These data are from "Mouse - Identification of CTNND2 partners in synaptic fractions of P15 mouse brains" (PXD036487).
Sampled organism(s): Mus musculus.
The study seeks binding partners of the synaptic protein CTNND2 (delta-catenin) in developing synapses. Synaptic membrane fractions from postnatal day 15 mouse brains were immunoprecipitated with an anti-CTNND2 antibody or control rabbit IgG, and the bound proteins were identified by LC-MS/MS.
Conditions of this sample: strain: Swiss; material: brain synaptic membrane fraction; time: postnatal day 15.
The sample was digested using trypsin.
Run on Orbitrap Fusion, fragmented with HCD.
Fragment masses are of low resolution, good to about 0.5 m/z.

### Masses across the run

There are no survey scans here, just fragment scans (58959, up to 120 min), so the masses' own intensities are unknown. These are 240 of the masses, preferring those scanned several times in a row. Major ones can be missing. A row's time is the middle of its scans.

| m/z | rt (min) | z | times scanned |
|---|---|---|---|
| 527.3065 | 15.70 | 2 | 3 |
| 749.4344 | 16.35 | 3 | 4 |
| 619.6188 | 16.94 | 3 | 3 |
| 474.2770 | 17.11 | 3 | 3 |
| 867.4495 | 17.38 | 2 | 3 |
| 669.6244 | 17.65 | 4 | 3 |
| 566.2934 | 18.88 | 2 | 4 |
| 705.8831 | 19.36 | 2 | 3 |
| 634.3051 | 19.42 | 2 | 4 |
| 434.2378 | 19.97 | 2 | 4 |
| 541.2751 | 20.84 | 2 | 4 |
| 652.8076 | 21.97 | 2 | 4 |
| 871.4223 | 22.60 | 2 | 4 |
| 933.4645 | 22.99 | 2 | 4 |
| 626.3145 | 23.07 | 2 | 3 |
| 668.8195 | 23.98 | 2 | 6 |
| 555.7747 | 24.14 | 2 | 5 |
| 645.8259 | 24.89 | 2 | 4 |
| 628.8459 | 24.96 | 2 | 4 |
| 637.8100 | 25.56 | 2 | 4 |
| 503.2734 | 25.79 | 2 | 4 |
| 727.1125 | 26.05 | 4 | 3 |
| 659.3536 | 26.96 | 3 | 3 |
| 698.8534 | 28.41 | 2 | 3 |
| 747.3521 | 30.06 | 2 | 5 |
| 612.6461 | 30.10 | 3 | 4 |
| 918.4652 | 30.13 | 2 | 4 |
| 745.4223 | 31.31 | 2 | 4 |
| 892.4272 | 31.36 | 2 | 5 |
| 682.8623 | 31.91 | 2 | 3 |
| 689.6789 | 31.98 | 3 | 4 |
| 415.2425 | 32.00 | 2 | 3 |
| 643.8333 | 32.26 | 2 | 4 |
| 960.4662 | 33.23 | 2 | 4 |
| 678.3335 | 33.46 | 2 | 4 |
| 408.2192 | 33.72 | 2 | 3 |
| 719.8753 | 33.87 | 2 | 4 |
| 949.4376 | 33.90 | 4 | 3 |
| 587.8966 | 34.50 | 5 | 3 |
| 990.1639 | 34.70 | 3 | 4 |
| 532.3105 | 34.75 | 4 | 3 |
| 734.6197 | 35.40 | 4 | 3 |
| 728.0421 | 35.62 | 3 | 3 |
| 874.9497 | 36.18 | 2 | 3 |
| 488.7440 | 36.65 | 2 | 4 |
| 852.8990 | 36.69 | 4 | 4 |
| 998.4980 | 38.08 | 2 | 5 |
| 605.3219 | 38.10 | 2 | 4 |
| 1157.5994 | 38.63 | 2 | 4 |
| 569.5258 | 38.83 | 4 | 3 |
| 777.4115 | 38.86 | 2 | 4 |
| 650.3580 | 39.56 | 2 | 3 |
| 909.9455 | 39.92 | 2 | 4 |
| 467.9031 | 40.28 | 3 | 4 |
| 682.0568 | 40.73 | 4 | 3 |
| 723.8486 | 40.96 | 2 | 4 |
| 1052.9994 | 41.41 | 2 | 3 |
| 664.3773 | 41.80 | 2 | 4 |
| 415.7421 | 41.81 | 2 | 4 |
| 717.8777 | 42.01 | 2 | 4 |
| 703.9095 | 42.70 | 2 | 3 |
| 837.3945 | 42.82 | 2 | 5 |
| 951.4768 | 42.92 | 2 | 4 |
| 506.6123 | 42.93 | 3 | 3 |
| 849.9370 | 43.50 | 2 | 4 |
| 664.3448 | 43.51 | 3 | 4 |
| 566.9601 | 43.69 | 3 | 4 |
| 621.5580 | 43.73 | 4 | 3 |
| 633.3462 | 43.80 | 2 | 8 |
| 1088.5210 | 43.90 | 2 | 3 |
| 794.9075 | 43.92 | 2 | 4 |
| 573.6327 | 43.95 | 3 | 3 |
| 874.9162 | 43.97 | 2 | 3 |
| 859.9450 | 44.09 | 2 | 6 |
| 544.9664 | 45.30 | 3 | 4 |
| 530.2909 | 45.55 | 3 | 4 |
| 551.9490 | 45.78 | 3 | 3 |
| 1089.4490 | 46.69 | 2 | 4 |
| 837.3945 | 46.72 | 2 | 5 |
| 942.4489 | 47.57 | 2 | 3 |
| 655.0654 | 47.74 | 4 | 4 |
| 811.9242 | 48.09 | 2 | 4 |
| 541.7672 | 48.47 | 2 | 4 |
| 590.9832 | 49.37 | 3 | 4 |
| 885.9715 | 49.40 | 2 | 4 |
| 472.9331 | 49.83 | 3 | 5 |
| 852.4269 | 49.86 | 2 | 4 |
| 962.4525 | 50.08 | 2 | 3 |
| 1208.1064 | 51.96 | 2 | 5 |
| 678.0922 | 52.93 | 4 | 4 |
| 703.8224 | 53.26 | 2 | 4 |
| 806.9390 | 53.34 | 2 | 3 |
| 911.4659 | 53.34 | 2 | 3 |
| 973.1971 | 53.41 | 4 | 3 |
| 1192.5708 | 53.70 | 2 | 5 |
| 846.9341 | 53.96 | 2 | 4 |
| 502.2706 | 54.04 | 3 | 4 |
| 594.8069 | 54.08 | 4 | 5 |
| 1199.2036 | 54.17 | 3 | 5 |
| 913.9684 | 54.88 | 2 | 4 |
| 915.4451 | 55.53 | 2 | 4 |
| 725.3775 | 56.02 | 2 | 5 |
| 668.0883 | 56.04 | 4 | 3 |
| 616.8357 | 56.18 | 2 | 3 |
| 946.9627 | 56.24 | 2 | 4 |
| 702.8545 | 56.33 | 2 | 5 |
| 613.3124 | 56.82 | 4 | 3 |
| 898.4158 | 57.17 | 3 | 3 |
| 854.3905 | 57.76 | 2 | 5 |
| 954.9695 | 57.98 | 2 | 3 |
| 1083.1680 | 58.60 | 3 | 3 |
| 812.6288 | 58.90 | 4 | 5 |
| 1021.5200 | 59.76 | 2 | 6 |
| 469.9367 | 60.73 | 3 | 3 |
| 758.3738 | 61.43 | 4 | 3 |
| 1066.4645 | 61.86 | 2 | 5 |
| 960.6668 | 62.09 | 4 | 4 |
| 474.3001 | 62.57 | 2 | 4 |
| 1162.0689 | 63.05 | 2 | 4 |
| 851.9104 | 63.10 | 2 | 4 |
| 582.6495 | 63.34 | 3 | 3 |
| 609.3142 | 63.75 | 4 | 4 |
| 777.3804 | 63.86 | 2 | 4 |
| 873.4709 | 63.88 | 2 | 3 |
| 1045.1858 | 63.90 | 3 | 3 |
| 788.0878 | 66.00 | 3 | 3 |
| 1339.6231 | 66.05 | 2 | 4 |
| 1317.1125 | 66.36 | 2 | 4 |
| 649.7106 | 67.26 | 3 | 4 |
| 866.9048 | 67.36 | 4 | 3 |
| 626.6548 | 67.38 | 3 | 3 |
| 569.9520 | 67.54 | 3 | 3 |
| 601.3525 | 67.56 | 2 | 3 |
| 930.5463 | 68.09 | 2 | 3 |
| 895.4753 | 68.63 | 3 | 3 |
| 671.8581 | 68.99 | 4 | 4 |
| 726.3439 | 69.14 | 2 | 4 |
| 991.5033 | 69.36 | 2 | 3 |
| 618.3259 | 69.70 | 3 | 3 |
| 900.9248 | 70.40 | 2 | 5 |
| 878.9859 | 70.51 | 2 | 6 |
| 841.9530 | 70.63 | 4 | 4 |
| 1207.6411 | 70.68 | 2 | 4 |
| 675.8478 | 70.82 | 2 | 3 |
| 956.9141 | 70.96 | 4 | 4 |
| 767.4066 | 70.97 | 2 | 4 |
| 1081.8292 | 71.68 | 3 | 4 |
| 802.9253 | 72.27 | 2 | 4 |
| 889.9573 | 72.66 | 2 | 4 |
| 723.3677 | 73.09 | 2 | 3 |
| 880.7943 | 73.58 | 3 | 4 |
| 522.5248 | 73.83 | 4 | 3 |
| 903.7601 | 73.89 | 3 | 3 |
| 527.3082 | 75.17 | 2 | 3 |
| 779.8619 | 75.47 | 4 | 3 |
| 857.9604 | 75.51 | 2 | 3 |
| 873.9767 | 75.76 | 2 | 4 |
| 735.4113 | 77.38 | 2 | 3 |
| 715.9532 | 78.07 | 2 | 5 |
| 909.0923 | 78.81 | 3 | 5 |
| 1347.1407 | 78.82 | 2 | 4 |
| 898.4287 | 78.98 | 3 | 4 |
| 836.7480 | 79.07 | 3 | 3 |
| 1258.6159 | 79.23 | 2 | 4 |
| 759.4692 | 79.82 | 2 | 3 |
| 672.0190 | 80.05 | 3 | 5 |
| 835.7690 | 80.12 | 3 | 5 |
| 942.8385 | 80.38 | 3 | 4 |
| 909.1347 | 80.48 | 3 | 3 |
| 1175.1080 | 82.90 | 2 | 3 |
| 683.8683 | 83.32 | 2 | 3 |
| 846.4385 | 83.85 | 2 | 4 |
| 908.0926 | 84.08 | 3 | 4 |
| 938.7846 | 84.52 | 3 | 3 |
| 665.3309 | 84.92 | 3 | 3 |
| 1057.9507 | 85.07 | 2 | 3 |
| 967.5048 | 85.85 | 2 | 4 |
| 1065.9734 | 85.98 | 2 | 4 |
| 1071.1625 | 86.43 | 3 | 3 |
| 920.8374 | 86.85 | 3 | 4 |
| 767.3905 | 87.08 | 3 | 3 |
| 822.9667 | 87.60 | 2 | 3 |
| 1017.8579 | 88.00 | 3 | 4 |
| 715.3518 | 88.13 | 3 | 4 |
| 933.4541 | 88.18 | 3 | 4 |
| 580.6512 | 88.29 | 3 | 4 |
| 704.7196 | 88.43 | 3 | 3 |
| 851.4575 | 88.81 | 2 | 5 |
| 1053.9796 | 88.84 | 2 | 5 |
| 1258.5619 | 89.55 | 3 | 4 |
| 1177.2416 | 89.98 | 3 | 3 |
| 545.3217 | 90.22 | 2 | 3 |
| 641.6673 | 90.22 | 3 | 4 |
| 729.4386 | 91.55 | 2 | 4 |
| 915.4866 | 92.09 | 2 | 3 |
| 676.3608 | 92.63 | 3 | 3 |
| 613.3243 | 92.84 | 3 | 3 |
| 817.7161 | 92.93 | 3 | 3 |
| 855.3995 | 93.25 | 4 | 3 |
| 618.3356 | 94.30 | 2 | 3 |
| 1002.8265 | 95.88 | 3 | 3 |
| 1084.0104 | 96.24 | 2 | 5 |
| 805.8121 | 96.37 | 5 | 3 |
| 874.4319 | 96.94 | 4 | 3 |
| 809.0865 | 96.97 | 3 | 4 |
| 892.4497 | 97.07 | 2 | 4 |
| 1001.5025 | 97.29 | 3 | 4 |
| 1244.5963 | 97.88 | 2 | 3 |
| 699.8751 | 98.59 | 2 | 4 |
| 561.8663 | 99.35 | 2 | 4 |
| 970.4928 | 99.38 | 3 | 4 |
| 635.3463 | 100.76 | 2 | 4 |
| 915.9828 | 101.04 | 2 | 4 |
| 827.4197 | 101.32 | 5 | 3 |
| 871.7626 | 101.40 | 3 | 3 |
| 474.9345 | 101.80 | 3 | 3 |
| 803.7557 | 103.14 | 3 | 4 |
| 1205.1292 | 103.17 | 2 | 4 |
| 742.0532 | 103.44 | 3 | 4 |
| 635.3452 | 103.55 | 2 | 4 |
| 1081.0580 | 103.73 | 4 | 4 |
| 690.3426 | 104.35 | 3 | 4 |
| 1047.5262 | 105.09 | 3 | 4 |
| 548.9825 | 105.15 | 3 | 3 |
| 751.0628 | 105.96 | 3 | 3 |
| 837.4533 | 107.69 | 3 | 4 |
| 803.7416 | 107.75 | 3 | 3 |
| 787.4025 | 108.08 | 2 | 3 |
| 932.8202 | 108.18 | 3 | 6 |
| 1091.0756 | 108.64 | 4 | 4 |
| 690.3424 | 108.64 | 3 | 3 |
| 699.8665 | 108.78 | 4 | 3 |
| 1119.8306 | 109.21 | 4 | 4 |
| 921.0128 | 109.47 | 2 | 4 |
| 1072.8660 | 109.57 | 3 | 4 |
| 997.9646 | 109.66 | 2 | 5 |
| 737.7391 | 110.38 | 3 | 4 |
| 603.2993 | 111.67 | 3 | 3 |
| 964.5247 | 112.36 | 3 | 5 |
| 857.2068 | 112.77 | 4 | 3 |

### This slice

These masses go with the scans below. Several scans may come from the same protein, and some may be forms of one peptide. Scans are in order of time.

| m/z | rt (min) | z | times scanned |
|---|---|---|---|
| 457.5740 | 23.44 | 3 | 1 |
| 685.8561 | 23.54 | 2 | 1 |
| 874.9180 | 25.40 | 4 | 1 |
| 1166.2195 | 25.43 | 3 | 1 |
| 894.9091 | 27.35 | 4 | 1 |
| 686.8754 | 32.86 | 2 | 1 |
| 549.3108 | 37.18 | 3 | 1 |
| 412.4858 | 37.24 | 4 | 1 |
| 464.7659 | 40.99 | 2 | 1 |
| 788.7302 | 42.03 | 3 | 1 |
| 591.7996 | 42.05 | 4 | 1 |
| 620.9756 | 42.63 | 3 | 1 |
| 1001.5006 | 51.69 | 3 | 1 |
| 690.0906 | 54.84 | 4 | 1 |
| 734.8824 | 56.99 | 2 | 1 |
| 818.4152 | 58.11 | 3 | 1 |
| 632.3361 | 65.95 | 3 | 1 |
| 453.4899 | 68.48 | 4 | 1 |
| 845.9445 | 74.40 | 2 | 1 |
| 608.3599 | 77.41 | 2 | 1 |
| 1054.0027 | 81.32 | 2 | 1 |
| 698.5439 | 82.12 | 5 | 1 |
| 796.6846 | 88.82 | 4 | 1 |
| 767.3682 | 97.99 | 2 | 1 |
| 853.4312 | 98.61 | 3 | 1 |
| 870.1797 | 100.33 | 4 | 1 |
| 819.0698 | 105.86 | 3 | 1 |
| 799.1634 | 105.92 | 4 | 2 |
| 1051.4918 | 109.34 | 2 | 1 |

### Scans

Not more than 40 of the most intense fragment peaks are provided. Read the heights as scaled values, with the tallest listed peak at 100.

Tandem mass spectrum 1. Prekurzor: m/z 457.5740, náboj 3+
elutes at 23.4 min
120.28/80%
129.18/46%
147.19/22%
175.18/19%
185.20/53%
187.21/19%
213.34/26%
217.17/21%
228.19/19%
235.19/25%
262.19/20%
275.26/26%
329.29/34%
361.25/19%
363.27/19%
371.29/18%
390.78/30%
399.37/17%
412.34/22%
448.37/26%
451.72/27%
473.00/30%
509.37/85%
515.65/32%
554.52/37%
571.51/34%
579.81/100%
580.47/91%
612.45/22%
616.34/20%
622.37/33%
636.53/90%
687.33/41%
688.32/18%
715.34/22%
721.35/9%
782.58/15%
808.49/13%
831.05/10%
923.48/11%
Rank 1: FNDADSVLPHKK, firm
Source protein: Tyrosyl-DNA phosphodiesterase 1 (Tdp1, Q8BJ37)
Ions assigned: y(1) at 147.19, y(2) at 275.26, y(3) at 412.34, y(4) at 509.37, y(5) at 622.37, y(6)^2 at 361.25, y(7) at 808.49, y(8) at 923.48, y(11)^2 at 612.45, b(2) at 262.19, b(4) at 448.37, y(1)-H2O at 129.18, parent-H2O^3 at 451.72, imm(F) at 120.28

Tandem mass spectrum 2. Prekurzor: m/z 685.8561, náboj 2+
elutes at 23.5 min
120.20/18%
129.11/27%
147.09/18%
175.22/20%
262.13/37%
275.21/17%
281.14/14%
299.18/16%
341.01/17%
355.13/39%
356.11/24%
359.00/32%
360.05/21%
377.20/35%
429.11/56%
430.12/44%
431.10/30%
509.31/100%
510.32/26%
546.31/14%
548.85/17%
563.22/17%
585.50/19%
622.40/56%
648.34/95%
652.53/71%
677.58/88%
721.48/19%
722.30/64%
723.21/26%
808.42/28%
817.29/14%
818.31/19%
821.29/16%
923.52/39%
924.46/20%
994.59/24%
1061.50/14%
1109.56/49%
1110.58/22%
The same neutral mass as scan 1, in a different charge state and at about the same time. The peaks in common include scan 1's b(2), y(1), y(2), y(4), y(5), y(7) and y(8).
Rank 1: FNDADSVLPHKK, firm
Source protein: Tyrosyl-DNA phosphodiesterase 1 (Tdp1, Q8BJ37)
Ions assigned: y(1) at 147.09, y(2) at 275.21, y(4) at 509.31, y(5) at 622.40, y(6) at 721.48, y(7) at 808.42, y(8) at 923.52, y(9) at 994.59, y(10) at 1109.56, b(2) at 262.13, b(3) at 377.20, b(5) at 563.22, b(10)^2 at 548.85, y(1)-H2O at 129.11, b(5)-NH3 or y(10)-H2O^2 at 546.31, y(4) 13C at 510.32, y(8) 13C at 924.46, y(10) 13C at 1110.58

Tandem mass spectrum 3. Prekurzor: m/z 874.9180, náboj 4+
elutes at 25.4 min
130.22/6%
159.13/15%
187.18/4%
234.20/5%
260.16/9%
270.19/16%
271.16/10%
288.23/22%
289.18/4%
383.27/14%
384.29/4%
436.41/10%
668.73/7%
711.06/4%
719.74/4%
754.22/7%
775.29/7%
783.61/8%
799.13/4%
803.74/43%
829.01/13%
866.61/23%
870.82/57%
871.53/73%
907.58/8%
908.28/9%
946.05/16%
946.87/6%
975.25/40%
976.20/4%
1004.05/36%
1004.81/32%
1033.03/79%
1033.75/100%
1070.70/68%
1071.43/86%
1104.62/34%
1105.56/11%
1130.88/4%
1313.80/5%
Rank 1: WTISSSDESEDEKPKPDKPSASSHPQAGQGVSK, good
Source protein: Tyrosyl-DNA phosphodiesterase 1 (Tdp1, Q8BJ37)
Ions assigned: y(2) at 234.20, y(9) at 871.53, y(9)^2 at 436.41, y(16)^2 at 783.61, y(20)^3 at 668.73, y(21)^3 at 711.06, y(22)^2 at 1130.88, y(22)^3 at 754.22, y(26)^3 at 907.58, y(27)^3 at 946.05, y(29)^3 at 1004.05, y(30)^3 at 1033.03, y(31)^3 at 1070.70, b(24)^2 at 1313.80, y(1)-NH3 at 130.22, b(2)-H2O at 270.19, b(3)-H2O at 383.27, a(2) at 260.16, y(32)^3 or b(10)-H2O at 1104.62, imm(W) at 159.13, b(3)-H2O 13C at 384.29

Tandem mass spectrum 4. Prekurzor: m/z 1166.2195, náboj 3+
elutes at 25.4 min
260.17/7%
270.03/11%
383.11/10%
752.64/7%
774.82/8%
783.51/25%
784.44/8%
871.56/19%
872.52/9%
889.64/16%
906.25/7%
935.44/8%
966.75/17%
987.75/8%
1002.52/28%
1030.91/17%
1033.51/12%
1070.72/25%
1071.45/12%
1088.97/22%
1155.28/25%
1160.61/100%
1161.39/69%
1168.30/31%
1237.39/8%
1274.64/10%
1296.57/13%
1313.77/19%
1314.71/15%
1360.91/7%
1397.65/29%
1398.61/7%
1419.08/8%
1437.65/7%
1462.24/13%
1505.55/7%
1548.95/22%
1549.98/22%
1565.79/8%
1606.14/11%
The same neutral mass as scan 3, at another charge and at about the same time. The peaks in common include that scan's b(24)^2, y(9) and y(16)^2.
Rank 1: WTISSSDESEDEKPKPDKPSASSHPQAGQGVSK, good
Source protein: Tyrosyl-DNA phosphodiesterase 1 (Tdp1, Q8BJ37)
Ions assigned: y(9) at 871.56, y(15) at 1437.65, y(16) at 1565.79, y(16)^2 at 783.51, y(18)^2 at 889.64, y(25)^2 at 1296.57, y(26)^2 at 1360.91, y(29)^2 at 1505.55, y(30)^2 at 1548.95, b(8) at 906.25, b(11) at 1237.39, b(17)^2 at 966.75, b(24)^2 at 1313.77, b(2)-H2O at 270.03, b(3)-H2O at 383.11, a(2) at 260.17, y(31)^3 or b(19)-NH3^2 at 1070.72, parent-H2O^3 at 1160.61, y(9) 13C at 872.52

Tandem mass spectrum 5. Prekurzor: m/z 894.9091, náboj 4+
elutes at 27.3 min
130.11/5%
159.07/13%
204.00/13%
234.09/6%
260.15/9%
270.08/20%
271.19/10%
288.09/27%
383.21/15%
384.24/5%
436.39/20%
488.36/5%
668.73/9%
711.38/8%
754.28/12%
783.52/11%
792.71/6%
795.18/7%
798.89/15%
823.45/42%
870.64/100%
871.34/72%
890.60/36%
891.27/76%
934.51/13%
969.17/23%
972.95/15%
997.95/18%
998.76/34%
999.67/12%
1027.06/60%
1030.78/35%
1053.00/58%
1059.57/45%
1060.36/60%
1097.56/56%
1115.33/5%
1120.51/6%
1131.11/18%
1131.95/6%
Rank 1: no peptide assigned

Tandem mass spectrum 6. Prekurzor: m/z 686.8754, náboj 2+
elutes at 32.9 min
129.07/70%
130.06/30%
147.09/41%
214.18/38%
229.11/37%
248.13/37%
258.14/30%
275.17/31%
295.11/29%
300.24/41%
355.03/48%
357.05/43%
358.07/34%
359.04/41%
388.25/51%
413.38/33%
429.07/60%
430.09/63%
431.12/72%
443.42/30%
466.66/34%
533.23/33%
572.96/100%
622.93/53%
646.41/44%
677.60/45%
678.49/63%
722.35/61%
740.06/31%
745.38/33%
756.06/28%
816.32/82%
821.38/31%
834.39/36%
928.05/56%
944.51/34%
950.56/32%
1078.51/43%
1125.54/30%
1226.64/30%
Rank 1: LDEAQAVLRETK, firm
Source protein: Protein KIBRA (Wwc1, Q5SXA9)
Ions assigned: y(1) at 147.09, y(2) at 248.13, y(4) at 533.23, y(5) at 646.41, y(6) at 745.38, y(7) at 816.32, y(8) at 944.51, y(10)^2 at 572.96, b(2) at 229.11, b(4) at 429.07, b(10) at 1125.54, b(11) at 1226.64, y(1)-H2O at 129.07, parent-H2O^2 at 677.60

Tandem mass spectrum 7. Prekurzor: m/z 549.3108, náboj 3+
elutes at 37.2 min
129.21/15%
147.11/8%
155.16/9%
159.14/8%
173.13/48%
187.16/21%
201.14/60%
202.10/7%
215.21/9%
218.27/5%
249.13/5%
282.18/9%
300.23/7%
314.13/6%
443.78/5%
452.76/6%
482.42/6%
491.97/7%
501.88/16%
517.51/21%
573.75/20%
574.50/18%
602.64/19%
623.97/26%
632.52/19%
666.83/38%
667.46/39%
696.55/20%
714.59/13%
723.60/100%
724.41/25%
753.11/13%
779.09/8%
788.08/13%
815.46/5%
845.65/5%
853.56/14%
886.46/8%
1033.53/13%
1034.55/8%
Rank 1: AELSVIFADKPEKAK, firm
Source protein: Long-chain-fatty-acid--CoA ligase 1 (Acsl1, P41216)
Ions assigned: y(1) at 147.11, y(2) at 218.27, y(7) at 815.46, y(8) at 886.46, y(8)^2 at 443.78, y(9) at 1033.53, y(9)^2 at 517.51, y(10)^2 at 573.75, y(12)^2 at 666.83, y(13)^2 at 723.60, y(14)^2 at 788.08, b(2) at 201.14, b(3) at 314.13, y(1)-H2O at 129.21, y(14)-H2O^2 at 779.09, a(2) at 173.13, y(13)-H2O^2 or b(13)^2 at 714.59, y(9) 13C at 1034.55

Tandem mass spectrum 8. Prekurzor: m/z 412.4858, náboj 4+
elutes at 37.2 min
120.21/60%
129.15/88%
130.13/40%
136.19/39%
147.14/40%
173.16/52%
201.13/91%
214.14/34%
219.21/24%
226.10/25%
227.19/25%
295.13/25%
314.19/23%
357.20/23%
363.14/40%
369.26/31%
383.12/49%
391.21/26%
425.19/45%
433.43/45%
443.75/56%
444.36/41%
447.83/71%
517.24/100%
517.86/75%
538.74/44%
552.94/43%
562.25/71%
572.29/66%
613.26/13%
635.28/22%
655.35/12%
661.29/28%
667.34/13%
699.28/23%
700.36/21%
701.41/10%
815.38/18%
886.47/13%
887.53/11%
Rank 1: AELSVIFADKPEKAK isolated at M+1, firm
Source protein: Long-chain-fatty-acid--CoA ligase 1 (Acsl1, P41216)
Ions assigned: y(1) at 147.14, y(5) at 572.29, y(7) at 815.38, y(8) at 886.47, y(8)^2 at 443.75, y(9)^2 at 517.24, y(12)^2 at 667.34, b(2) at 201.13, b(3) at 314.19, b(6) at 613.26, y(1)-H2O at 129.15, a(2) at 173.16, y(10)^3 or b(4)-H2O at 383.12, imm(F) at 120.21

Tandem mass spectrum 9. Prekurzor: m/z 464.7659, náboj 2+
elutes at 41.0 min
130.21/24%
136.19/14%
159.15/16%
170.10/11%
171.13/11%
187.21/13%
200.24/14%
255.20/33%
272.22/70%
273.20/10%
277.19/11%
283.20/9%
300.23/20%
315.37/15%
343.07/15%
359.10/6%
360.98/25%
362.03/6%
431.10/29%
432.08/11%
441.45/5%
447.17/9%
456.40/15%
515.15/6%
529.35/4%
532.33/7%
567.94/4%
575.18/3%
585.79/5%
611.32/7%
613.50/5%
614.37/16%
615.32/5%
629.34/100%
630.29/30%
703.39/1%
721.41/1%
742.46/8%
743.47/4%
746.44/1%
Rank 1: WLPNGTLK, fair
Source protein: Long-chain-fatty-acid--CoA ligase 1 (Acsl1, P41216) (or a close relative), if the peptide is right
Ions assigned: y(5) at 532.33, y(6) at 629.34, y(6)^2 at 315.37, y(7) at 742.46, b(2) at 300.23, y(6)-H2O at 611.32, b(2)-NH3 at 283.20, a(2) at 272.22, y(6) 13C at 630.29, y(7) 13C at 743.47

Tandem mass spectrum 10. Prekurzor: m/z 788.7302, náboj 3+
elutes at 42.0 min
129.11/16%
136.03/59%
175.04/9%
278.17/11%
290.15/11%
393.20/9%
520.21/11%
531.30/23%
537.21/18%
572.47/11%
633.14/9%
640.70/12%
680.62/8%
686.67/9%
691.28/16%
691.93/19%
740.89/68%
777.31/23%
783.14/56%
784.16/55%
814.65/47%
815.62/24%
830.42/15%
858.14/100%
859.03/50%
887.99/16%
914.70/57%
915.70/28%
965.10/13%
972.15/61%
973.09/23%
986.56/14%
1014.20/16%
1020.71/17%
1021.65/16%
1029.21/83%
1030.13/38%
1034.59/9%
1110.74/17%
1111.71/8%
Rank 1: GSYNDLSFVTHANKEGIPMRK, firm
Source protein: Phosphatidylserine decarboxylase proenzyme, mitochondrial (Pisd, Q8BSF4)
Ions assigned: y(4) at 531.30, y(7) at 830.42, y(11)^2 at 640.70, y(12)^2 at 691.28, y(14)^2 at 814.65, y(15)^2 at 858.14, y(16)^2 at 914.70, y(17)^2 at 972.15, y(18)^2 at 1029.21, y(18)^3 at 686.67, y(19)^2 at 1110.74, b(5) at 537.21, y(1)-H2O at 129.11, b(3)-H2O at 290.15, b(5)-NH3 at 520.21, b(6)-NH3 at 633.14, y(10)^2 or y(15)^3 at 572.47, y(13)^2 or y(19)^3 at 740.89, parent-H2O^3 at 783.14, imm(Y) at 136.03

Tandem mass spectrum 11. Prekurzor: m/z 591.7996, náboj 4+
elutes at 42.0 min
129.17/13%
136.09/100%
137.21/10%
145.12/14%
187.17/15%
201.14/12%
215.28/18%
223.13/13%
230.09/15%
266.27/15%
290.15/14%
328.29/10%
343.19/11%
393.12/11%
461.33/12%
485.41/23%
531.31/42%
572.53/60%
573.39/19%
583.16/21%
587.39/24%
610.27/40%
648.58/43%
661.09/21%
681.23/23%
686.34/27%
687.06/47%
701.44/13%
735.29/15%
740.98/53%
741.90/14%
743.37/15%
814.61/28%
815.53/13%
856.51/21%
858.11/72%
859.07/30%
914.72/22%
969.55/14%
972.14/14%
The same neutral mass as scan 10, at another charge and at about the same time. Shared peaks include scan 10's y(4), y(14)^2, y(15)^2, y(16)^2 and y(17)^2.
Rank 1: GSYNDLSFVTHANKEGIPMRK, firm
Source protein: Phosphatidylserine decarboxylase proenzyme, mitochondrial (Pisd, Q8BSF4)
Ions assigned: y(4) at 531.31, y(4)^2 at 266.27, y(6) at 701.44, y(12)^3 at 461.33, y(14)^2 at 814.61, y(15)^2 at 858.11, y(16)^2 at 914.72, y(16)^3 at 610.27, y(17)^2 at 972.14, y(17)^3 at 648.58, b(2) at 145.12, y(1)-H2O at 129.17, b(3)-H2O at 290.15, y(10)^2 or y(15)^3 at 572.53, y(13)^2 or y(19)^3 at 740.98, parent-H2O^4 at 587.39, imm(Y) at 136.09

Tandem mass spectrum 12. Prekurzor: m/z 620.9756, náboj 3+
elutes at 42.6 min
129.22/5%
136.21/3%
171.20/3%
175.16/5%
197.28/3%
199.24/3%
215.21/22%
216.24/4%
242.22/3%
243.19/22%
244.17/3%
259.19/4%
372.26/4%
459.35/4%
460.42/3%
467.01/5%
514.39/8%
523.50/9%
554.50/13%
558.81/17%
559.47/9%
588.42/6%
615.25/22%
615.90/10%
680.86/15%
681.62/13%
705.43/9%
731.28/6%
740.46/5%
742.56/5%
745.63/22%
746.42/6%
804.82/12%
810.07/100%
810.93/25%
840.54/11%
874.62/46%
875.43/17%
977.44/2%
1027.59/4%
Rank 1: IEEEMLALQNERTER, firm
Source protein: Serine/threonine-protein kinase TAO1 (Taok1, Q5F2E8)
Ions assigned: y(1) at 175.16, y(6) at 804.82, y(7)^2 at 467.01, y(8)^2 at 523.50, y(9)^2 at 558.81, y(11)^2 at 680.86, y(13)^2 at 810.07, y(14)^2 at 874.62, b(2) at 243.19, b(3) at 372.26, y(8)-H2O at 1027.59, y(8)-H2O^2 at 514.39, a(2) at 215.21, y(12)^2 or b(6) at 745.63

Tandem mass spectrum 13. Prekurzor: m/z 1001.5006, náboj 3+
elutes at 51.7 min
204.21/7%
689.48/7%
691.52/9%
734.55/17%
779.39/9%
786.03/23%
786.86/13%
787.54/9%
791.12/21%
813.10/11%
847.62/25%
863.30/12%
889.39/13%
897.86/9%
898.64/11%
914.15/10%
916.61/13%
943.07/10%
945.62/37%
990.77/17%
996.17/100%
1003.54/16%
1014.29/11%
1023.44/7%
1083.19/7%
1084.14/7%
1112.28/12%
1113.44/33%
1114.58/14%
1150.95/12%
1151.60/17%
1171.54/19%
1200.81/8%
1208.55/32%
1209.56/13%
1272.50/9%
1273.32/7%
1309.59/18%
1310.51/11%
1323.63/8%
Rank 1: NGPYRQLFHPEQLITGKEDAANNYAR, good
Source protein: Tubulin alpha-4A chain (Tuba4a, P68368)
Ions assigned: y(7) at 779.39, y(9) at 1023.44, y(10) at 1151.60, y(11) at 1208.55, y(12) at 1309.59, y(17)^2 at 945.62, y(18)^2 at 1014.29, b(9) at 1113.44, b(12)^2 at 734.55, b(13)^2 at 791.12, b(14)^2 at 847.62, b(15)^2 at 897.86, b(17)^2 at 990.77, b(9) 13C at 1114.58, y(11) 13C at 1209.56, y(12) 13C at 1310.51

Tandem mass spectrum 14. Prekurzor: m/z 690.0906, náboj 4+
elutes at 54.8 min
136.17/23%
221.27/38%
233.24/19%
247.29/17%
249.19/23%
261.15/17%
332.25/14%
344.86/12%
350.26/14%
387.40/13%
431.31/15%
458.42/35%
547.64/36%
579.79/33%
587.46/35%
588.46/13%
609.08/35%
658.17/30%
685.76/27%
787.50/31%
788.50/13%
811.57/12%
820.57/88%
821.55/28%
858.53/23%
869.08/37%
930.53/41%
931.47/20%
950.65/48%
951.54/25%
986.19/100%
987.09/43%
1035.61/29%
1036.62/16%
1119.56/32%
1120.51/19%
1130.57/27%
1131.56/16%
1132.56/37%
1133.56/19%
Rank 1: KGYFEDRRPSANCDPYAVTEAIVR, good
Source protein: Glutamine synthetase (Glul, P15105)
Ions assigned: y(3) at 387.40, y(4) at 458.42, y(5) at 587.46, y(6)^2 at 344.86, y(7) at 787.50, y(8) at 858.53, b(14)^2 at 820.57, b(14)^3 at 547.64, b(15)^2 at 869.08, b(15)^3 at 579.79, b(16)^2 at 950.65, b(17)^2 at 986.19, b(3)-NH3 at 332.25, b(14)-H2O^2 at 811.57, b(18)^2 or b(8)-NH3 at 1035.61, parent-H2O^4 at 685.76, imm(Y) at 136.17, y(5) 13C at 588.46, y(7) 13C at 788.50

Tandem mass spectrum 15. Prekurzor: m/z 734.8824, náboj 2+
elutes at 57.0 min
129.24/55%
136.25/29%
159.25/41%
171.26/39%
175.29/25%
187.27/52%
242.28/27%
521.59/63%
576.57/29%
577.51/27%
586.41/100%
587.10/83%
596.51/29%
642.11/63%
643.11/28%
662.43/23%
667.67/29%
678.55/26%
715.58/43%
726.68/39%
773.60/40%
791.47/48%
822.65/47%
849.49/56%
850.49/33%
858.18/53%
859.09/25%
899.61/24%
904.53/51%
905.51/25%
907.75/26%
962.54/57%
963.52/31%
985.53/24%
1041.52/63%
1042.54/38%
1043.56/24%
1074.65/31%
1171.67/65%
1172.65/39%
Rank 1: SVLQHLEMELNR, firm
Source protein: Kinesin heavy chain isoform 5C (Kif5c, P28738)
Ions assigned: y(1) at 175.29, y(5) at 662.43, y(6) at 791.47, y(7) at 904.53, y(8) at 1041.52, y(8)^2 at 521.59, y(10)^2 at 642.11, b(2) at 187.27, b(6) at 678.55, y(9)-H2O^2 at 576.57, a(2) at 159.25, y(7) 13C at 905.51, y(8) 13C at 1042.54

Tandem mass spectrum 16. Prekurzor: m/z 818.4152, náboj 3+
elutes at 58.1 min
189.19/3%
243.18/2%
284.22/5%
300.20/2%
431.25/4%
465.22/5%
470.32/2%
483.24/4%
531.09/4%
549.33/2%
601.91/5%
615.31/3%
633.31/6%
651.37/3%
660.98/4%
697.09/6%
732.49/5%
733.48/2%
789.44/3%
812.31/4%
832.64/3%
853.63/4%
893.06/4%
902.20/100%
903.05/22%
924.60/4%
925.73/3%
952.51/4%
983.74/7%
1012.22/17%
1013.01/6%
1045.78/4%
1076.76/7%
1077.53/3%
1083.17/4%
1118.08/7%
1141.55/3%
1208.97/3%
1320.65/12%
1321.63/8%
Rank 1: TSLEGYPAGGSLPYSIQTAEKQR, good
Source protein: Tyrosyl-DNA phosphodiesterase 1 (Tdp1, Q8BJ37)
Ions assigned: y(6) at 732.49, y(11) at 1320.65, y(11)^2 at 660.98, y(14)^2 at 789.44, y(16)^2 at 853.63, y(17)^2 at 902.20, y(18)^2 at 983.74, b(2) at 189.19, b(6) at 651.37, y(17)-H2O^2 at 893.06, b(3)-H2O at 284.22, b(5)-H2O at 470.32, b(6)-H2O at 633.31, y(19)^2 or b(20)^2 at 1012.22, y(6) 13C at 733.48, y(11) 13C at 1321.63

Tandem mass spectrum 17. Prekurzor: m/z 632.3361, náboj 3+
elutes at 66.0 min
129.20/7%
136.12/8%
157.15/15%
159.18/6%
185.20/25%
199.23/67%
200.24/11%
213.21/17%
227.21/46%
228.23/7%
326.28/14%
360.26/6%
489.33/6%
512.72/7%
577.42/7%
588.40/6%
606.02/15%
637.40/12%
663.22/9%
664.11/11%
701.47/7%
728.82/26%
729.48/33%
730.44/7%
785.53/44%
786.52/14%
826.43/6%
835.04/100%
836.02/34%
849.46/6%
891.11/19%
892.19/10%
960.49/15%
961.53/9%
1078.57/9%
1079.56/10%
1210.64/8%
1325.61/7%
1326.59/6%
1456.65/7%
Rank 1: IIVIMDSYGSDLVERGK, firm
Source protein: Long-chain-fatty-acid--CoA ligase 1 (Acsl1, P41216)
Ions assigned: y(3) at 360.26, y(4) at 489.33, y(5) at 588.40, y(6) at 701.47, y(9) at 960.49, y(11) at 1210.64, y(11)^2 at 606.02, y(12) at 1325.61, y(12)^2 at 663.22, y(13) at 1456.65, y(13)^2 at 728.82, y(14)^2 at 785.53, y(15)^2 at 835.04, b(2) at 227.21, b(3) at 326.28, b(10) at 1079.56, y(1)-H2O at 129.20, a(2) at 199.23, imm(Y) at 136.12, y(9) 13C at 961.53, y(12) 13C at 1326.59

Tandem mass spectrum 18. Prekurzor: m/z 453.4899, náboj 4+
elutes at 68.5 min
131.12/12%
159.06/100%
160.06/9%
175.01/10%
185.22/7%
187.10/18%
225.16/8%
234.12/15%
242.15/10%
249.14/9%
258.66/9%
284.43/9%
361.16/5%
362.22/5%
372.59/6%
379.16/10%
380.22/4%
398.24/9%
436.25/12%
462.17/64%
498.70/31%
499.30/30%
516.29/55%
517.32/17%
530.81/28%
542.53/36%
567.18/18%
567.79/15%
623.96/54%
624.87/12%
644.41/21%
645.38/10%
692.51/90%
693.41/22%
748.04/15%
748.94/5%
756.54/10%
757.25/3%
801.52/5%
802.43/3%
Against scan 15, this peptide measures about 342.18 Da heavier. The peaks in common include scan 15's b(2) and y(1). Moved by the same mass, divided by the ion's charge: scan 15's y(8)^2 to 692.51 (y(10)^2 here).
Rank 1: SVLQHLEMELNRWR, firm
Source protein: Kinesin heavy chain isoform 5C (Kif5c, P28738)
Ions assigned: y(1) at 175.01, y(2) at 361.16, y(8)^2 at 567.18, y(9)^2 at 623.96, y(10)^2 at 692.51, y(10)^3 at 462.17, y(11)^2 at 756.54, y(12)^3 at 542.53, b(2) at 187.10, y(3)-H2O at 499.30, imm(W) at 159.06

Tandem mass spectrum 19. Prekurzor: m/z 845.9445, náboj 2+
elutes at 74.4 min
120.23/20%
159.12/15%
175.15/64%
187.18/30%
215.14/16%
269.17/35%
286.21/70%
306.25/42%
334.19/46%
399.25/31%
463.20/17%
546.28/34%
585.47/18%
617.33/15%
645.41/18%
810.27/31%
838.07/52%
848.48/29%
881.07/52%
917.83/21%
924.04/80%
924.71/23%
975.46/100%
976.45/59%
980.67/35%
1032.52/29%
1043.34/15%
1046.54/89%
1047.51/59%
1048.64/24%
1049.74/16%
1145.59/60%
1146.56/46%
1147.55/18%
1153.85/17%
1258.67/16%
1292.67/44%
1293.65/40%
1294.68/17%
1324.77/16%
Rank 1: ADVLFVAPREPGAVSY, firm
Source protein: Nicastrin (Ncstn, P57716)
Ions assigned: y(2) at 269.17, y(9) at 975.46, y(10) at 1046.54, y(11) at 1145.59, y(12) at 1292.67, b(2) at 187.18, b(3) at 286.21, b(4) at 399.25, b(5) at 546.28, b(6) at 645.41, a(2) at 159.12, a(6) at 617.33, imm(F) at 120.23, y(9) 13C at 976.45, y(10) 13C at 1047.51, y(11) 13C at 1146.56, y(12) 13C at 1293.65

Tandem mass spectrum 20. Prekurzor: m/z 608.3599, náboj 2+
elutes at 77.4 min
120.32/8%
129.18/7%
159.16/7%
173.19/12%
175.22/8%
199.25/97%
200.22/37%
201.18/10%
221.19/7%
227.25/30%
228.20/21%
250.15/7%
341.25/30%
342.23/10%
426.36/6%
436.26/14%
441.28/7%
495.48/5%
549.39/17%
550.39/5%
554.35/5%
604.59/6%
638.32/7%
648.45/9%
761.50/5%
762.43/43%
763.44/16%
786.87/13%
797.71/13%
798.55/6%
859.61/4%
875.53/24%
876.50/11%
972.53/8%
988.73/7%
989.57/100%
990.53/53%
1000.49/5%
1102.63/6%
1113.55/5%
Rank 1: LININVLSVCK, firm
Source protein: Very-long-chain 3-oxoacyl-CoA reductase (Hsd17b12, O70503)
Ions assigned: y(2) at 250.15, y(4) at 436.26, y(5) at 549.39, y(6) at 648.45, y(7) at 762.43, y(8) at 875.53, y(9) at 989.57, y(9)^2 at 495.48, y(10) at 1102.63, b(2) at 227.25, b(3) at 341.25, y(1)-H2O at 129.18, y(9)-NH3 at 972.53, a(2) at 199.25, a(4) at 426.36, y(7) 13C at 763.44, y(8) 13C at 876.50, y(9) 13C at 990.53

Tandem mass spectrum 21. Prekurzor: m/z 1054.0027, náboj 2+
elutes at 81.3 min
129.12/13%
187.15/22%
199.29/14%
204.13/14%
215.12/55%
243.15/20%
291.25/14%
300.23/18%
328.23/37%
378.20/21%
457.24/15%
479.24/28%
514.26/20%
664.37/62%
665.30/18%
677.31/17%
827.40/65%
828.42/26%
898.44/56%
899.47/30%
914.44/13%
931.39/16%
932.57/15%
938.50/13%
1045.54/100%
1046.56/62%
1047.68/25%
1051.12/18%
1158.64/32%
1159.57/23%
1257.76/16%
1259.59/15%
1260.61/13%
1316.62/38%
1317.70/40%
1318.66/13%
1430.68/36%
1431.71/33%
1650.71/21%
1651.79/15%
Rank 1: DVLEGYNGTIFAYGQTSSGK, firm
Source protein: Kinesin heavy chain isoform 5C (Kif5c, P28738) (or a close relative)
Ions assigned: y(2) at 204.13, y(3) at 291.25, y(4) at 378.20, y(5) at 479.24, y(7) at 664.37, y(8) at 827.40, y(9) at 898.44, y(10) at 1045.54, y(11) at 1158.64, y(12) at 1259.59, y(13) at 1316.62, y(14) at 1430.68, y(16) at 1650.71, b(2) at 215.12, b(3) at 328.23, b(4) at 457.24, b(5) at 514.26, b(6) at 677.31, y(1)-H2O at 129.12, b(9)-H2O at 931.39, a(3) at 300.23, a(2) or y(2)-NH3 at 187.15, y(7) 13C at 665.30, y(8) 13C at 828.42, y(9) 13C at 899.47, y(10) 13C at 1046.56, y(11) 13C at 1159.57, y(12) 13C at 1260.61, y(14) 13C at 1431.71, y(16) 13C at 1651.79

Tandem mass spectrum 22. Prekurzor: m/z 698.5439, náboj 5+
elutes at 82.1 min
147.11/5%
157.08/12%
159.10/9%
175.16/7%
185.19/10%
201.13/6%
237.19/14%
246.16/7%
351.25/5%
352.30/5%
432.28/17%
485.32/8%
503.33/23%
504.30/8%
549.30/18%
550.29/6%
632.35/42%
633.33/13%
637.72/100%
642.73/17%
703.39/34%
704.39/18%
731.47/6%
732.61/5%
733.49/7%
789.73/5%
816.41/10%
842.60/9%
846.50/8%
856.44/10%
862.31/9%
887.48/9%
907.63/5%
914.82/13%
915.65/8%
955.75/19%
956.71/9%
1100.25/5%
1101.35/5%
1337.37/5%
Rank 1: unidentified

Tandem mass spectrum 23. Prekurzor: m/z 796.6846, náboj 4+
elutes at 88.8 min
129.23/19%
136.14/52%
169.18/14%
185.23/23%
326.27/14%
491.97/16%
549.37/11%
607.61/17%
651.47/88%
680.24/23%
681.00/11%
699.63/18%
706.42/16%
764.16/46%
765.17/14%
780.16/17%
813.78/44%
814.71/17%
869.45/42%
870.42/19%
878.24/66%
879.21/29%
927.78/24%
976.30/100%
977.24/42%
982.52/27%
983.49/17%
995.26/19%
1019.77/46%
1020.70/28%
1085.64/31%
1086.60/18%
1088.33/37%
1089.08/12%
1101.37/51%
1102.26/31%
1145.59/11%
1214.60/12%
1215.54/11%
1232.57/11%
Rank 1: not identified

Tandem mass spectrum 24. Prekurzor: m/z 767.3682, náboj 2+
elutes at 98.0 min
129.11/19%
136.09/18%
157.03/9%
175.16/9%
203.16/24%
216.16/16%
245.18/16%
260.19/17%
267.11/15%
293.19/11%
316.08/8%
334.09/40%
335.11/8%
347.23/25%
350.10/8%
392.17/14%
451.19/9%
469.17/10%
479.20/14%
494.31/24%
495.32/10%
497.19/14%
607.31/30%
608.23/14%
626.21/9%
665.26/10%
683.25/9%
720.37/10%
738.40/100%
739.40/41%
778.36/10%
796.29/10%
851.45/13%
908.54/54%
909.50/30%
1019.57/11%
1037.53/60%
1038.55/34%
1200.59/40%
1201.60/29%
Rank 1: SDMYEGLPFFSKL, firm
Source protein: Calcium-independent phospholipase A2-gamma (Pnpla8, Q8K1N1)
Ions assigned: y(2) at 260.19, y(3) at 347.23, y(4) at 494.31, y(6) at 738.40, y(7) at 851.45, y(8) at 908.54, y(9) at 1037.53, y(10) at 1200.59, b(2) at 203.16, b(3) at 334.09, b(4) at 497.19, b(5) at 626.21, b(6) at 683.25, b(7) at 796.29, y(6)-H2O at 720.37, y(9)-H2O at 1019.57, b(3)-H2O at 316.08, b(4)-H2O at 479.20, b(6)-H2O at 665.26, b(7)-H2O at 778.36, a(2) at 175.16, a(4) at 469.17, imm(Y) at 136.09, y(4) 13C at 495.32, y(6) 13C at 739.40, y(8) 13C at 909.50, y(9) 13C at 1038.55, y(10) 13C at 1201.60

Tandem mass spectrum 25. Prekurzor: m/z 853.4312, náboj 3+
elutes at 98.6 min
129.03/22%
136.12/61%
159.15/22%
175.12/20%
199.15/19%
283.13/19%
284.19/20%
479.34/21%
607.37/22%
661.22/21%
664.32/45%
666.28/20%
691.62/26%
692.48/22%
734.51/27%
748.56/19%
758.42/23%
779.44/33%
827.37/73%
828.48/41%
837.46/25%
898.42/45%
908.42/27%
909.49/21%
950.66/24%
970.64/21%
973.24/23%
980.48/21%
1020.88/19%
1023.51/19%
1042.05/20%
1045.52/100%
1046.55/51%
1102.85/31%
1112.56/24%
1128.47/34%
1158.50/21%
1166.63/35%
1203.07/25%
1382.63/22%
Against scan 21, this peptide measures about 451.28 Da heavier. Shared peaks include that scan's y(5), y(7), y(8), y(9), y(10) and y(11). Shifted by that mass: scan 21's b(2) to 666.28 (b(6) here), b(3) to 779.44 (b(7) here), b(4) to 908.42 (b(8) here), b(6) to 1128.47 (b(10) here).
Rank 1: (pyro)-QIVKDVLEGYNGTIFAYGQTSSGK, firm
Source protein: Kinesin heavy chain isoform 5C (Kif5c, P28738)
Ions assigned: y(5) at 479.34, y(6) at 607.37, y(7) at 664.32, y(8) at 827.37, y(9) at 898.42, y(10) at 1045.52, y(11) at 1158.50, b(5)^2 at 284.19, b(6) at 666.28, b(7) at 779.44, b(8) at 908.42, b(10) at 1128.47, y(1)-H2O at 129.03, b(13)-H2O at 1382.63, b(14)-H2O^2 at 748.56, imm(Y) at 136.12, y(8) 13C at 828.48, y(10) 13C at 1046.55

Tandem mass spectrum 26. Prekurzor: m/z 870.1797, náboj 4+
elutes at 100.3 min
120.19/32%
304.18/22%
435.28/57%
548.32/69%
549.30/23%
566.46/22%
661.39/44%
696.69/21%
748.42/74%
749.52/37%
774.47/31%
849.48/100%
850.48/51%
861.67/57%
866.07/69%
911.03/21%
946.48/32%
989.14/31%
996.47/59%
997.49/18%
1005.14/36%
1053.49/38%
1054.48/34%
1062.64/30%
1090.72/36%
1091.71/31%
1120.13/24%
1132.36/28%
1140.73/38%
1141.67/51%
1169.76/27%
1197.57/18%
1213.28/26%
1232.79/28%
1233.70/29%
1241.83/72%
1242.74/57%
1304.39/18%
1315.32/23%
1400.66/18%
Rank 1: KLSDQCTGLQGFLVFHSFGGGTGSGFTSLLMER, good
Source protein: Tubulin alpha-4A chain (Tuba4a, P68368)
Ions assigned: y(2) at 304.18, y(3) at 435.28, y(4) at 548.32, y(5) at 661.39, y(6) at 748.42, y(7) at 849.48, y(8) at 996.47, y(9) at 1053.49, y(10) at 1140.73, y(11) at 1197.57, b(9) at 946.48, b(11)^2 at 566.46, b(18)^2 at 1005.14, b(21)^2 at 1090.72, b(23)^2 at 1169.76, b(24)^2 at 1213.28, b(25)^2 at 1241.83, b(26)^2 at 1315.32, b(27)^3 at 911.03, b(22)-H2O^2 at 1132.36, b(25)-H2O^2 at 1232.79, y(20)^3 or b(13)^2 at 696.69, b(28)-NH3^2 or b(28)-H2O^2 at 1400.66, parent-H2O^4 at 866.07, imm(F) at 120.19, y(4) 13C at 549.30, y(6) 13C at 749.52, y(7) 13C at 850.48, y(8) 13C at 997.49

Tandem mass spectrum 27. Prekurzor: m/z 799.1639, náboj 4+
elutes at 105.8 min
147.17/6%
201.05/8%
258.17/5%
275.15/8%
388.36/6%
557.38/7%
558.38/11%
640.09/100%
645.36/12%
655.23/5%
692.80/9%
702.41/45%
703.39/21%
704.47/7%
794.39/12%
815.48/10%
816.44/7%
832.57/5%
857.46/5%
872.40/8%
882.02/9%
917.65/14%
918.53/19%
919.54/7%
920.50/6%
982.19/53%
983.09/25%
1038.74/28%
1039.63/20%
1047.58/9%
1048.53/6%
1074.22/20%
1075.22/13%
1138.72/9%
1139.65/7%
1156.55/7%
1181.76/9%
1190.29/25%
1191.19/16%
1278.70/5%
Rank 1: KPNQPYEWISYKEVAELAECIGSGLIQK, firm
Source protein: Long-chain-fatty-acid--CoA ligase 1 (Acsl1, P41216)
Ions assigned: y(1) at 147.17, y(2) at 275.15, y(3) at 388.36, y(5) at 558.38, y(6) at 645.36, y(7) at 702.41, y(8) at 815.48, y(9) at 918.53, y(10) at 1047.58, b(7) at 857.46, b(9) at 1156.55, b(13)^2 at 832.57, b(14)^2 at 882.02, b(15)^2 at 917.65, b(16)^2 at 982.19, b(16)^3 at 655.23, b(17)^2 at 1038.74, b(17)^3 at 692.80, b(18)^2 at 1074.22, b(19)^2 at 1138.72, b(20)^2 at 1190.29, y(2)-NH3 at 258.17, y(7) 13C at 703.39, y(8) 13C at 816.44, y(9) 13C at 919.54, y(10) 13C at 1048.53

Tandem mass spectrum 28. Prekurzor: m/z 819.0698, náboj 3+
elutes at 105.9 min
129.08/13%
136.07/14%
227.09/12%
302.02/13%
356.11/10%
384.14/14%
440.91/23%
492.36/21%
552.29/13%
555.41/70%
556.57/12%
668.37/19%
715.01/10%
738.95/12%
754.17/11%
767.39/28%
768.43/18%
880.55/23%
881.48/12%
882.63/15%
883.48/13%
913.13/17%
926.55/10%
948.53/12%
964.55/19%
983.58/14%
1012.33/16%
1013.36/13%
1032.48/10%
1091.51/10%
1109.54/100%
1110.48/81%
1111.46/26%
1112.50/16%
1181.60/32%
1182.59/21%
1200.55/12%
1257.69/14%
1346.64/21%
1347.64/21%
Rank 1: RATPIEVLCESFPEEMATYLR, firm
Source protein: Casein kinase I isoform gamma-2 (Csnk1g2, Q8BVP5)
Ions assigned: y(4) at 552.29, y(7) at 883.48, y(8) at 1012.33, y(9) at 1109.54, y(9)^2 at 555.41, b(6) at 668.37, b(7) at 767.39, b(7)^2 at 384.14, b(8) at 880.55, b(8)^2 at 440.91, b(9) at 983.58, b(9)^2 at 492.36, b(12) at 1346.64, y(9)-H2O at 1091.51, b(11)-H2O at 1181.60, a(1) at 129.08, imm(Y) at 136.07, b(7) 13C at 768.43, b(8) 13C at 881.48, y(8) 13C at 1013.36, y(9) 13C at 1110.48, b(11)-H2O 13C at 1182.59, b(12) 13C at 1347.64

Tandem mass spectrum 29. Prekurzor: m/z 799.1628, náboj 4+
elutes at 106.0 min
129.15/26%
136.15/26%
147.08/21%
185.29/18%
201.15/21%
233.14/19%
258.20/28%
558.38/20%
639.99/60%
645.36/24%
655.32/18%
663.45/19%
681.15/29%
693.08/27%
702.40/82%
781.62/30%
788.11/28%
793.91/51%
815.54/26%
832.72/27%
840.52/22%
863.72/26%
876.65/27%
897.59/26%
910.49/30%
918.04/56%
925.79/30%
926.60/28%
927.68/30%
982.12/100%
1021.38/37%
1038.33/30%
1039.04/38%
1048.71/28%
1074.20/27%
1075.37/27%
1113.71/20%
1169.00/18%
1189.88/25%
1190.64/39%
The same precursor as scan 27 and at about the same time. Recurring here: scan 27's b(17)^3, b(18)^2, b(20)^2, y(1), y(5), y(6), y(7) and y(8).
Rank 1: KPNQPYEWISYKEVAELAECIGSGLIQK, good
Source protein: Long-chain-fatty-acid--CoA ligase 1 (Acsl1, P41216)
Ions assigned: y(1) at 147.08, y(5) at 558.38, y(6) at 645.36, y(7) at 702.40, y(8) at 815.54, y(13)^2 at 681.15, y(21)^2 at 1169.00, b(13)^2 at 832.72, b(16)^2 at 982.12, b(16)^3 at 655.32, b(17)^2 at 1038.33, b(17)^3 at 693.08, b(18)^2 at 1074.20, b(20)^2 at 1189.88, b(20)^3 at 793.91, y(1)-H2O at 129.15, y(2)-NH3 at 258.20, b(7)-NH3 at 840.52, imm(Y) at 136.15

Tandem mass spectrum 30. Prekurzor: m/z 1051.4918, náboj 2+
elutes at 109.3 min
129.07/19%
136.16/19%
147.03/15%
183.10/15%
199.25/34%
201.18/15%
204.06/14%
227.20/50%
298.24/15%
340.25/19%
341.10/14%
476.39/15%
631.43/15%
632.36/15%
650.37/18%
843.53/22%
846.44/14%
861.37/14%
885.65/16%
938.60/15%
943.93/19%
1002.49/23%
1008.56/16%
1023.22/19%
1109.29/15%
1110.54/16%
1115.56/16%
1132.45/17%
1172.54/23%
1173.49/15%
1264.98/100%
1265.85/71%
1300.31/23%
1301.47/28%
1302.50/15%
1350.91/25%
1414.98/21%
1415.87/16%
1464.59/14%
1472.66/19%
Rank 1: LLLAGYDDFNCNIWDAMK, good
Source protein: Guanine nucleotide-binding protein G(I)/G(S)/G(T) subunit beta-2 (Gnb2, P62880)
Ions assigned: y(1) at 147.03, y(5) at 650.37, y(14)^2 at 846.44, y(16)^2 at 938.60, b(2) at 227.20, b(3) at 340.25, b(6) at 631.43, b(8) at 861.37, b(9) at 1008.56, y(1)-H2O at 129.07, b(8)-H2O at 843.53, a(2) at 199.25, imm(Y) at 136.16

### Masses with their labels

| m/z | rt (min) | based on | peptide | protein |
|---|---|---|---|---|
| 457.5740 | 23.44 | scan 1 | FNDADSVLPHKK | Tdp1 |
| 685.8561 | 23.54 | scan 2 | FNDADSVLPHKK | Tdp1 |
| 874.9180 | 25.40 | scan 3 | WTISSSDESEDEKPKPDKPSASSHPQAGQGVSK | Tdp1 |
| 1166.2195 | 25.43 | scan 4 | WTISSSDESEDEKPKPDKPSASSHPQAGQGVSK | Tdp1 |
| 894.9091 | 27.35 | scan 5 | unassigned | - |
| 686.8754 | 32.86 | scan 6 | LDEAQAVLRETK | Wwc1 |
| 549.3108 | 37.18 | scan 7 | AELSVIFADKPEKAK | Acsl1 |
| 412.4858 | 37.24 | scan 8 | AELSVIFADKPEKAK isolated at M+1 | Acsl1 |
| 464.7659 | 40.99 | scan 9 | WLPNGTLK (uncertain) | Acsl1 (or a close relative), if the peptide is right |
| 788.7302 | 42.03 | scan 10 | GSYNDLSFVTHANKEGIPMRK | Pisd |
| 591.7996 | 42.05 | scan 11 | GSYNDLSFVTHANKEGIPMRK | Pisd |
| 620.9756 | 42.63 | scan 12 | IEEEMLALQNERTER | Taok1 |
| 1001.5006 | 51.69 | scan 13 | NGPYRQLFHPEQLITGKEDAANNYAR | Tuba4a |
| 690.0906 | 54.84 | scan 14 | KGYFEDRRPSANCDPYAVTEAIVR | Glul |
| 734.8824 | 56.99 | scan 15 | SVLQHLEMELNR | Kif5c |
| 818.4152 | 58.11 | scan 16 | TSLEGYPAGGSLPYSIQTAEKQR | Tdp1 |
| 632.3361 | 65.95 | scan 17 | IIVIMDSYGSDLVERGK | Acsl1 |
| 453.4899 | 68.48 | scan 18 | SVLQHLEMELNRWR | Kif5c |
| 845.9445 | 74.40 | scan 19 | ADVLFVAPREPGAVSY | Ncstn |
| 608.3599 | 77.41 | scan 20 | LININVLSVCK | Hsd17b12 |
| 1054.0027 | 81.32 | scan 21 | DVLEGYNGTIFAYGQTSSGK | Kif5c (or a close relative) |
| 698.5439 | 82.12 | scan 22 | unassigned | - |
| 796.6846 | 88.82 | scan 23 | unassigned | - |
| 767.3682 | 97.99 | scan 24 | SDMYEGLPFFSKL | Pnpla8 |
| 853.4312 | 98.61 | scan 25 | (pyro)-QIVKDVLEGYNGTIFAYGQTSSGK | Kif5c |
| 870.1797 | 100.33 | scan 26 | KLSDQCTGLQGFLVFHSFGGGTGSGFTSLLMER | Tuba4a |
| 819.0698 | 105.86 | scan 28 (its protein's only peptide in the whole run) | RATPIEVLCESFPEEMATYLR | Csnk1g2 (rests on one peptide) |
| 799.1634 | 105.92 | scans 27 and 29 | KPNQPYEWISYKEVAELAECIGSGLIQK | Acsl1 |
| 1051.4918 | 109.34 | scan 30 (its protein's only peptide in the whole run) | LLLAGYDDFNCNIWDAMK | Gnb2 (rests on one peptide) |

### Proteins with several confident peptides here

- Scans 1, 2, 3, 4 and 16: 3 peptides of Tyrosyl-DNA phosphodiesterase 1 (Tdp1, Q8BJ37). These scans cover residues 10-42, 65-76 and 450-472 of its 609 residues.
- Scans 7, 8, 17, 27 and 29: 3 peptides of Long-chain-fatty-acid--CoA ligase 1 (Acsl1, P41216). These scans cover residues 114-141, 194-208 and 224-240 of its 699 residues. Scan 9 may belong here too.
- Scans 13 and 26: 2 peptides of Tubulin alpha-4A chain (Tuba4a, P68368). These scans cover residues 80-105 and 124-156 of its 448 residues.
- Scans 15, 18, 21 and 25: 4 peptides of Kinesin heavy chain isoform 5C (Kif5c, P28738). These scans cover residues 69-92 and 358-371 of its 956 residues. 1 of the peptides could also come from a close relative.